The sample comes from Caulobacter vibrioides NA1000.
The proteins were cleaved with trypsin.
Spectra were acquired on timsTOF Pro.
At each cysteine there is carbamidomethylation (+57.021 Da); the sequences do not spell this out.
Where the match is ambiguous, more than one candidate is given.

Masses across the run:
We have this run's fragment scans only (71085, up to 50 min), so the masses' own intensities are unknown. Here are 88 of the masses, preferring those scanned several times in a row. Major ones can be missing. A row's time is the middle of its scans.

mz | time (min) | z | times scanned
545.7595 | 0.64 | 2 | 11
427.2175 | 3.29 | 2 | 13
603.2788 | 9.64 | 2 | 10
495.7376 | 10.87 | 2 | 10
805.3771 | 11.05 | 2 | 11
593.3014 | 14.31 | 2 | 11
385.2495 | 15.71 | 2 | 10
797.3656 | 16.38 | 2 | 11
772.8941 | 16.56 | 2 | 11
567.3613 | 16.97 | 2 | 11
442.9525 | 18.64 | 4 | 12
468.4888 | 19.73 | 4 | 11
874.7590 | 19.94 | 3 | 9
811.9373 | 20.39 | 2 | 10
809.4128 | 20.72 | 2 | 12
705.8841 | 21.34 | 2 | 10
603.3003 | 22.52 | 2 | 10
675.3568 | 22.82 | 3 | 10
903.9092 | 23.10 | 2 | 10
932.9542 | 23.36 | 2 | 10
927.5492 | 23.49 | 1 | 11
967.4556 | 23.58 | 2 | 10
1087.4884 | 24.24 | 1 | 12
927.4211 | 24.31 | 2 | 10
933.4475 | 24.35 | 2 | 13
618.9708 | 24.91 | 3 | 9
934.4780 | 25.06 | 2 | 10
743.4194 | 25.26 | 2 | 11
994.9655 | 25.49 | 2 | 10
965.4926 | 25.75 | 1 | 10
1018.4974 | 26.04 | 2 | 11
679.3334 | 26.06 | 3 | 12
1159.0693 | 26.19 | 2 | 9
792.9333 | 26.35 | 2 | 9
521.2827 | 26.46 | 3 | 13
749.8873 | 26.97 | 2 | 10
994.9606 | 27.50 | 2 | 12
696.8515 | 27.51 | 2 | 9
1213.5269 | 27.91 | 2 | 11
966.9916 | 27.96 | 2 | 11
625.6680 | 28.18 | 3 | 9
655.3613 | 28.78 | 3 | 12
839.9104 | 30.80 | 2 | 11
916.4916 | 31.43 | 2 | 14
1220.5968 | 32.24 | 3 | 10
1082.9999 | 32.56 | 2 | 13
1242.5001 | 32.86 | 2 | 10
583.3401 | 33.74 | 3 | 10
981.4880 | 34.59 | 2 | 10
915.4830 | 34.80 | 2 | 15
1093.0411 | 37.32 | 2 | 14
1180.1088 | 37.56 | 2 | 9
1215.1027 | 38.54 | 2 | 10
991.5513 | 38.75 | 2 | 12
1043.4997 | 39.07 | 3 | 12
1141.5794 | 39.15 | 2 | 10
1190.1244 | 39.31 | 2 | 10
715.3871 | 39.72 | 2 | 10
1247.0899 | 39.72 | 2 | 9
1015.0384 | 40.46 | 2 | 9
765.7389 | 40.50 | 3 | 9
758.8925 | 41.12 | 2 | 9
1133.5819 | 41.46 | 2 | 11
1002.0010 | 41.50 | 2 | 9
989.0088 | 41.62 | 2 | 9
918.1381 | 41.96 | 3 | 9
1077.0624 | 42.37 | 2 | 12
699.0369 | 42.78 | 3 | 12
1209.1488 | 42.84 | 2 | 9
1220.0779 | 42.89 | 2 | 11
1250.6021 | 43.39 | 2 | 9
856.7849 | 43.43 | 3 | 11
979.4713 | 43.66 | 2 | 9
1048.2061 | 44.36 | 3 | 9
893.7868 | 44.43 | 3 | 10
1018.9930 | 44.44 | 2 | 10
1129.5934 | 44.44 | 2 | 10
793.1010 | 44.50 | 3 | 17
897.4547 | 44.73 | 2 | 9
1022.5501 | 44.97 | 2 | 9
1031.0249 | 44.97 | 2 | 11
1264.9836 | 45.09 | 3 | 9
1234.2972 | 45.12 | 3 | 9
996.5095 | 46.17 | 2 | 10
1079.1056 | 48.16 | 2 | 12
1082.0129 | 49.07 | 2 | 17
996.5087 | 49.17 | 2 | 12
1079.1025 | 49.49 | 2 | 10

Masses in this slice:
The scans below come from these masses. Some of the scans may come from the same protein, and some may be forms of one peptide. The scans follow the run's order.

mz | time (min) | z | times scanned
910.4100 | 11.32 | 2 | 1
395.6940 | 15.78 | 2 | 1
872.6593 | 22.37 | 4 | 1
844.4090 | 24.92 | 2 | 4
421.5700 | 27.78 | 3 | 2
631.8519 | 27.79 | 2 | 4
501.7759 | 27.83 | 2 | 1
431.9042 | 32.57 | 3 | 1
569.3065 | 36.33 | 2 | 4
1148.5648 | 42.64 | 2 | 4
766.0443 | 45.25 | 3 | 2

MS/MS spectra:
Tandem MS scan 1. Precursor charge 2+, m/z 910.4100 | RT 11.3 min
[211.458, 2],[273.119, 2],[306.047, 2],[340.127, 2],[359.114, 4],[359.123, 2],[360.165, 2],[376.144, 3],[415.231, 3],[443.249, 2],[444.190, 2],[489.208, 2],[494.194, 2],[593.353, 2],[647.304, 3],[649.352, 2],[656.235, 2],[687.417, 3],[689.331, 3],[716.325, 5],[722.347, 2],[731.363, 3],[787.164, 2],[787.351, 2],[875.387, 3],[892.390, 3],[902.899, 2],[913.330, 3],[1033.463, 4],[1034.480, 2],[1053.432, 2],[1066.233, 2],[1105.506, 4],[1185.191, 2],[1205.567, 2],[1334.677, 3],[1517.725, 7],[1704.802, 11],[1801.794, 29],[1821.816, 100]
Marked peaks: 273.119 = y2-NH3, 359.123 = b4, 647.304 = y6, 716.325 = b7, 722.347 = y14-H2O++, 731.363 = y14++, 787.351 = b8, 875.387 = y8, 1033.463 = y10, 1205.567 = y12, 1704.802 = y17
Candidate: DGEGQKTAGTNNAANTDR
ID confidence: highly likely, 90%
Protein: TonB-dependent outer membrane channel HutA (hutA, A0A0H3CA06)

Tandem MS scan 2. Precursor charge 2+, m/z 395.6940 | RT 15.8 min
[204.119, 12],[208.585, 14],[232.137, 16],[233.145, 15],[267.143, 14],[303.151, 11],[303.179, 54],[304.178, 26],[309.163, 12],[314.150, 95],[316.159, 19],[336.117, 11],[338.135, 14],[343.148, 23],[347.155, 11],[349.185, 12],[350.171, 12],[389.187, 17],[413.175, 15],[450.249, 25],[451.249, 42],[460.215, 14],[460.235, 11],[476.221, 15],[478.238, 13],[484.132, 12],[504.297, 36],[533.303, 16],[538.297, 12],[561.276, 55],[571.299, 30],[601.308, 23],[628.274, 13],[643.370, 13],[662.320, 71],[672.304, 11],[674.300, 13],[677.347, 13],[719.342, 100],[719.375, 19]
Marked peaks: 232.137 = y2, 267.143 = y5++, 303.179 = y3, 450.249 = y4, 662.320 = y6, 719.342 = y7
Candidate: AGET[Dehydrated]FAGR
ID confidence: more likely than not, 70%
Other candidates: AGE[Dehydrated]TFAGR (less likely, 15%)
Positional isomers that this scan does not fully resolve.
Protein: TonB-dependent outer membrane channel HutA (hutA, A0A0H3CA06)

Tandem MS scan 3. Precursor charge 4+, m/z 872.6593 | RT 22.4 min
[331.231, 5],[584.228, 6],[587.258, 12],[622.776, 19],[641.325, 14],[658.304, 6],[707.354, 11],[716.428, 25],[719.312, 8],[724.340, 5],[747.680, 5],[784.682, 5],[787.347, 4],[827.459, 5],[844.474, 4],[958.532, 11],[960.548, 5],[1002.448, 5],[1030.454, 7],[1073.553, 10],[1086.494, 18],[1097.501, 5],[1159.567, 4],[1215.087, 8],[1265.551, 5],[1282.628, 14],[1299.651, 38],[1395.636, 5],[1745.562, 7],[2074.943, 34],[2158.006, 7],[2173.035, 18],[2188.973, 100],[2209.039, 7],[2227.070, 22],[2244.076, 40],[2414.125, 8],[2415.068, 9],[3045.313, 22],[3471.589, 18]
Marked peaks: 331.231 = y3, 584.228 = int. PEDNQ, 587.258 = b12++, 622.776 = b13++, 641.325 = y12-H2O++, 658.304 = b14++, 707.354 = y13++, 716.428 = y7, 787.347 = b8, 827.459 = y8-NH3, 844.474 = y8, 958.532 = y9, 1002.448 = b20++, 1073.553 = y10, 1215.087 = y23++, 1265.551 = b25++, 1282.628 = y12-NH3, 1299.651 = y12, 2074.943 = b21, 2173.035 = y20, 2188.973 = b22, 2227.070 = y21-NH3, 2244.076 = y21, 2415.068 = b24
Candidate: DGEGQKTAGTNNAANTDRTTANPEDNQSNAILAK
ID confidence: highly likely, 90%
Protein: TonB-dependent outer membrane channel HutA (hutA, A0A0H3CA06)

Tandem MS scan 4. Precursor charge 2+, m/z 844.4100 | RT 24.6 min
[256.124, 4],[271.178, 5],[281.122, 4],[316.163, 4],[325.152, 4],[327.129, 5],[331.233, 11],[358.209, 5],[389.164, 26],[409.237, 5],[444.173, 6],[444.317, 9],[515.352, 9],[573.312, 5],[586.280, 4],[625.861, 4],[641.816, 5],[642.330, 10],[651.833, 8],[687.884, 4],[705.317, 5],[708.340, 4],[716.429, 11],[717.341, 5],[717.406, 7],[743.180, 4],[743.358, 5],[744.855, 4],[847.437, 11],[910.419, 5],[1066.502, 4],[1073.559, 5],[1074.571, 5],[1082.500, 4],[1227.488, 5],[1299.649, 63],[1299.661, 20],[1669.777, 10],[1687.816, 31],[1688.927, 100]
Relative to scan 3, this peptide measures about 1799.80 Da lighter. Recurring here: scan 3's y3, y7, y10 and y12. Shifted by that mass: that scan's b22 to 389.164 (b4 here).
Marked peaks: 256.124 = b3-H2O, 331.233 = y3, 389.164 = b4, 444.317 = y4, 515.352 = y5, 641.816 = y12-NH3++, 716.429 = y7, 743.358 = y14++, 1073.559 = y10, 1074.571 = y10 isotope, 1227.488 = b12-NH3, 1299.649 = y12, 1687.816 = precursor
Candidate: TTAN[Deamidated]PEDNQSNAILAK
ID confidence: highly likely, 90%
Protein: TonB-dependent outer membrane channel HutA (hutA, A0A0H3CA06)

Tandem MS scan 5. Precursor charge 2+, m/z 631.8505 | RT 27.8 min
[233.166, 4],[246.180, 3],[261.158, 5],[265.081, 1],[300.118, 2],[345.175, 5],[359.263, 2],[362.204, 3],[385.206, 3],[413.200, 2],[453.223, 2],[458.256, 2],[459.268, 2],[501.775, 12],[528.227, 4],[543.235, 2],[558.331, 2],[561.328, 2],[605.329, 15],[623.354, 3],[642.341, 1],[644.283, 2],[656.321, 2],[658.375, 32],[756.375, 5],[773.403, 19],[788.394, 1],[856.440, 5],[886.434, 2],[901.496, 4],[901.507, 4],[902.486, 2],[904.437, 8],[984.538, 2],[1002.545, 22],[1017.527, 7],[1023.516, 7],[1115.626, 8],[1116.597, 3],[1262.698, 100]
Marked peaks: 233.166 = a2, 246.180 = y2, 261.158 = b2, 300.118 = int. DPS, 345.175 = int. TKD, 359.263 = y3, 362.204 = b3, 413.200 = int. PSDI, 458.256 = int. ITKD, 501.775 = y9++, 561.328 = y5, 605.329 = b5, 658.375 = y6, 756.375 = y7-NH3, 773.403 = y7, 886.434 = b8-H2O, 901.496 = y8, 904.437 = b8, 984.538 = y9-H2O, 1002.545 = y9, 1017.527 = b9, 1115.626 = y10, 1116.597 = b10, 1262.698 = precursor
Candidate: FITKDPSDIVK
ID confidence: almost certain, 99%
Protein: TonB-dependent outer membrane channel HutA (hutA, A0A0H3CA06)

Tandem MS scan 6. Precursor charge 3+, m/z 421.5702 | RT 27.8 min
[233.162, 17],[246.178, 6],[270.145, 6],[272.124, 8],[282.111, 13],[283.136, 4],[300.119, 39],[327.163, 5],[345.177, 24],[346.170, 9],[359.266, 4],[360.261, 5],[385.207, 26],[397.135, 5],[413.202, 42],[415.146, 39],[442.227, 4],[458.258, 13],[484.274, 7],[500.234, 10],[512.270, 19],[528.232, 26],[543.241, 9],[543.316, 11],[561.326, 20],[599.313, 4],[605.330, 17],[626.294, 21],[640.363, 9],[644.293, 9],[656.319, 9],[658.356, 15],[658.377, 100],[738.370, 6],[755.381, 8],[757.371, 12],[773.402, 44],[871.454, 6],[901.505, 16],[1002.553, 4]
Same neutral mass as scan 5, in a different charge state and at about the same time. Recurring here: that scan's b5, y2, y3, y5, y6, y7, y8 and y9.
Marked peaks: 233.162 = a2, 246.178 = y2, 282.111 = int. DPS-H2O, 300.119 = int. DPS, 345.177 = int. TKD, 359.266 = y3, 413.202 = int. PSDI, 415.146 = int. DPSD, 442.227 = int. TKDP, 458.258 = int. ITKD, 512.270 = int. PSDIV, 543.316 = y5-H2O, 561.326 = y5, 605.330 = b5, 640.363 = y6-H2O, 658.377 = y6, 773.402 = y7, 901.505 = y8, 1002.553 = y9
Candidate: FITKDPSDIVK
ID confidence: almost certain, 99%
Protein: TonB-dependent outer membrane channel HutA (hutA, A0A0H3CA06)

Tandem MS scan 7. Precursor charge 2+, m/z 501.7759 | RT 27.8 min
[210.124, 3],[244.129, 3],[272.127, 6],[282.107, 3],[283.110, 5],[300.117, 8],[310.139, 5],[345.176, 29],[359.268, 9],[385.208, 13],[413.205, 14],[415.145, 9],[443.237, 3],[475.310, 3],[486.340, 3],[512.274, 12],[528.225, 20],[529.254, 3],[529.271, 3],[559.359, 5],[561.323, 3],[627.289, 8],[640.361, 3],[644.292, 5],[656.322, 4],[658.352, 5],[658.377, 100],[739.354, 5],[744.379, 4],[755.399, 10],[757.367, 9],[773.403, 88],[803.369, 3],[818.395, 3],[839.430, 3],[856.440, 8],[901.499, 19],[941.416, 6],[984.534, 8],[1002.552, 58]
Compared with scan 5, the neutral mass is about 260.15 Da lighter. The peaks in common include scan 5's y3, y5, y6, y7 and y8. Shifted by that mass: scan 5's b5 to 345.176 (b3 here), b8 to 644.292 (b6 here), b9 to 757.367 (b7 here), b10 to 856.440 (b8 here).
Marked peaks: 244.129 = int. KD, 282.107 = int. DPS-H2O, 300.117 = int. DPS, 345.176 = b3, 359.268 = y3, 413.205 = int. PSDI, 415.145 = int. DPSD, 512.274 = int. PSDIV, 561.323 = y5, 640.361 = y6-H2O, 644.292 = b6, 658.377 = y6, 739.354 = b7-H2O, 755.399 = y7-H2O, 757.367 = b7, 773.403 = y7, 856.440 = b8, 901.499 = y8, 1002.552 = precursor
Candidate: TKDPSDIVK
ID confidence: almost certain, 99%
Protein: TonB-dependent outer membrane channel HutA (hutA, A0A0H3CA06)

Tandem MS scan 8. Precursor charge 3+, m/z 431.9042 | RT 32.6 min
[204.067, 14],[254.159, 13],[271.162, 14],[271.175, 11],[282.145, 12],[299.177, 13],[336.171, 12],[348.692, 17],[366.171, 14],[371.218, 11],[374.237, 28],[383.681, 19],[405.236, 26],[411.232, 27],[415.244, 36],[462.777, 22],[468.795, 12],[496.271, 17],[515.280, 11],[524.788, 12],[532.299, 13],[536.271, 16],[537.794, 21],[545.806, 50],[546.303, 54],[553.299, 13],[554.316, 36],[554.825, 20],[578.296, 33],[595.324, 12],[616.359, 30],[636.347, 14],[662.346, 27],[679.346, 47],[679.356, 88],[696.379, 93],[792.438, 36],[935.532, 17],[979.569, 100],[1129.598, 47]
Marked peaks: 348.692 = y5++, 405.236 = y6++, 415.244 = y3-NH3, 545.806 = y9-NH3++, 546.303 = y9-NH3++ isotope, 554.316 = y9++, 578.296 = y4-NH3, 595.324 = y4, 679.356 = y5-NH3, 696.379 = y5, 792.438 = y6-NH3, 979.569 = y8
Candidate: WQGLLTYTRR
ID confidence: almost certain, 99%
Protein: TonB-dependent outer membrane channel HutA (hutA, A0A0H3CA06)

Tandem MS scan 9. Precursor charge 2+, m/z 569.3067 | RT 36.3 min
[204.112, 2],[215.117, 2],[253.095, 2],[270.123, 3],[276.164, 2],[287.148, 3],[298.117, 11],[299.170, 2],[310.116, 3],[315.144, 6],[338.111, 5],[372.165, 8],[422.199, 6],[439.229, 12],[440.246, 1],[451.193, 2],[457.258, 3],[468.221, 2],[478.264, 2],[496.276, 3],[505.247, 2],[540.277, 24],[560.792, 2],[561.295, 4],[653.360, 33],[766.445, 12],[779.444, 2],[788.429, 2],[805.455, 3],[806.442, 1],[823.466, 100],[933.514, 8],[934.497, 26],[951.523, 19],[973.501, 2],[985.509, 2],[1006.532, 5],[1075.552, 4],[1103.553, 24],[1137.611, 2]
Against scan 8, this peptide measures about 156.09 Da lighter. Moved by the same mass: that scan's y4 to 439.229 (y3 here), y5 to 540.277 (y4 here), y8 to 823.466 (y7 here).
Marked peaks: 276.164 = y2, 287.148 = a2, 298.117 = b2-NH3, 299.170 = int. QGL, 315.144 = b2, 372.165 = b3, 422.199 = y3-NH3, 439.229 = y3, 468.221 = b4-NH3, 540.277 = y4, 560.792 = precursor-NH3++, 653.360 = y5, 766.445 = y6, 805.455 = y7-H2O, 806.442 = y7-NH3, 823.466 = y7, 933.514 = y8-H2O, 934.497 = y8-NH3, 951.523 = y8
Candidate: WQGLLTYTR
ID confidence: almost certain, 99%
Protein: TonB-dependent outer membrane channel HutA (hutA, A0A0H3CA06)

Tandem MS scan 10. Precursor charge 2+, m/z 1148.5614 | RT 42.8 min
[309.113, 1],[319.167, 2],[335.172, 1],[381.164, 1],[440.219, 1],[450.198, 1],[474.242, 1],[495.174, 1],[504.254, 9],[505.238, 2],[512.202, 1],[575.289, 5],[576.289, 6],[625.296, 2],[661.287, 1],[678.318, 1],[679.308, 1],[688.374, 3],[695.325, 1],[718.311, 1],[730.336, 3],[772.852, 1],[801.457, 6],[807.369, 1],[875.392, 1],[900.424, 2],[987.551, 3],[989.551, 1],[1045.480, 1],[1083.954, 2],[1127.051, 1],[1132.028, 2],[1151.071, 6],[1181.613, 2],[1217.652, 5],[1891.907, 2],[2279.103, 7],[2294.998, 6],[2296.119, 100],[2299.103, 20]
Marked peaks: 319.167 = y3, 474.242 = b5-H2O, 504.254 = y5, 575.289 = y6, 678.318 = b7, 688.374 = y7, 801.457 = y8, 875.392 = b9-H2O, 987.551 = y10, 1217.652 = y12, 1891.907 = y18, 2296.119 = precursor
Candidate: IGYASADQSWTESVLLAGQSGR
ID confidence: highly likely, 90%
Protein: TonB-dependent outer membrane channel HutA (hutA, A0A0H3CA06)

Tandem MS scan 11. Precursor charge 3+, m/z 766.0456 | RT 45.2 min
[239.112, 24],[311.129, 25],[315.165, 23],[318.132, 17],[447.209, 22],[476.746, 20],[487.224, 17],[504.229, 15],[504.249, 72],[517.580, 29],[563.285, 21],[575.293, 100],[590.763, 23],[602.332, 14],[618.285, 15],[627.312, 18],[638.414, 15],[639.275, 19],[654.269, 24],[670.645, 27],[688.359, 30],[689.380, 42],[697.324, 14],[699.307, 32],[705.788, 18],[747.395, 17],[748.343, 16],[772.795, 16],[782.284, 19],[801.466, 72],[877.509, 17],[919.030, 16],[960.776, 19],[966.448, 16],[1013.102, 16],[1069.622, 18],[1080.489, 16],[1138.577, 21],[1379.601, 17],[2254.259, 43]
The same neutral mass as scan 10, in a different charge state, but 2 min later. The peaks in common include that scan's y5, y6 and y8.
Marked peaks: 318.132 = int. TES, 487.224 = y5-NH3, 504.249 = y5, 563.285 = b6, 575.293 = y6, 801.466 = y8, 1379.601 = b13-NH3
Candidate: IGYASADQSWTESVLLAGQSGR
ID confidence: about even, 60%
Protein: TonB-dependent outer membrane channel HutA (hutA, A0A0H3CA06), if the peptide is right

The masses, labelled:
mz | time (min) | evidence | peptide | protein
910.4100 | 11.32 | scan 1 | DGEGQKTAGTNNAANTDR | hutA
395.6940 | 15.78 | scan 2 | AGET[Dehydrated]FAGR (site uncertain) | hutA
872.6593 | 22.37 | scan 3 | DGEGQKTAGTNNAANTDRTTANPEDNQSNAILAK | hutA
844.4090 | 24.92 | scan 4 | TTAN[Deamidated]PEDNQSNAILAK | hutA
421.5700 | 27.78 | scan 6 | FITKDPSDIVK | hutA
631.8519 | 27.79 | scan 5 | FITKDPSDIVK | hutA
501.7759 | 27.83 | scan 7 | TKDPSDIVK | hutA
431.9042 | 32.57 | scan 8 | WQGLLTYTRR | hutA
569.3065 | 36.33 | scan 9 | WQGLLTYTR | hutA
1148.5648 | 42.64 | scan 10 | IGYASADQSWTESVLLAGQSGR | hutA
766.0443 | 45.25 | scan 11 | IGYASADQSWTESVLLAGQSGR (uncertain) | hutA, if the peptide is right

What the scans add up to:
- Scans 1, 2, 3, 4, 5, 6, 7, 8, 9 and 10: 9 peptides of TonB-dependent outer membrane channel HutA (hutA, A0A0H3CA06). These scans cover residues 173-191 and 194-259 of its 733 residues. Scan 11 may belong here too.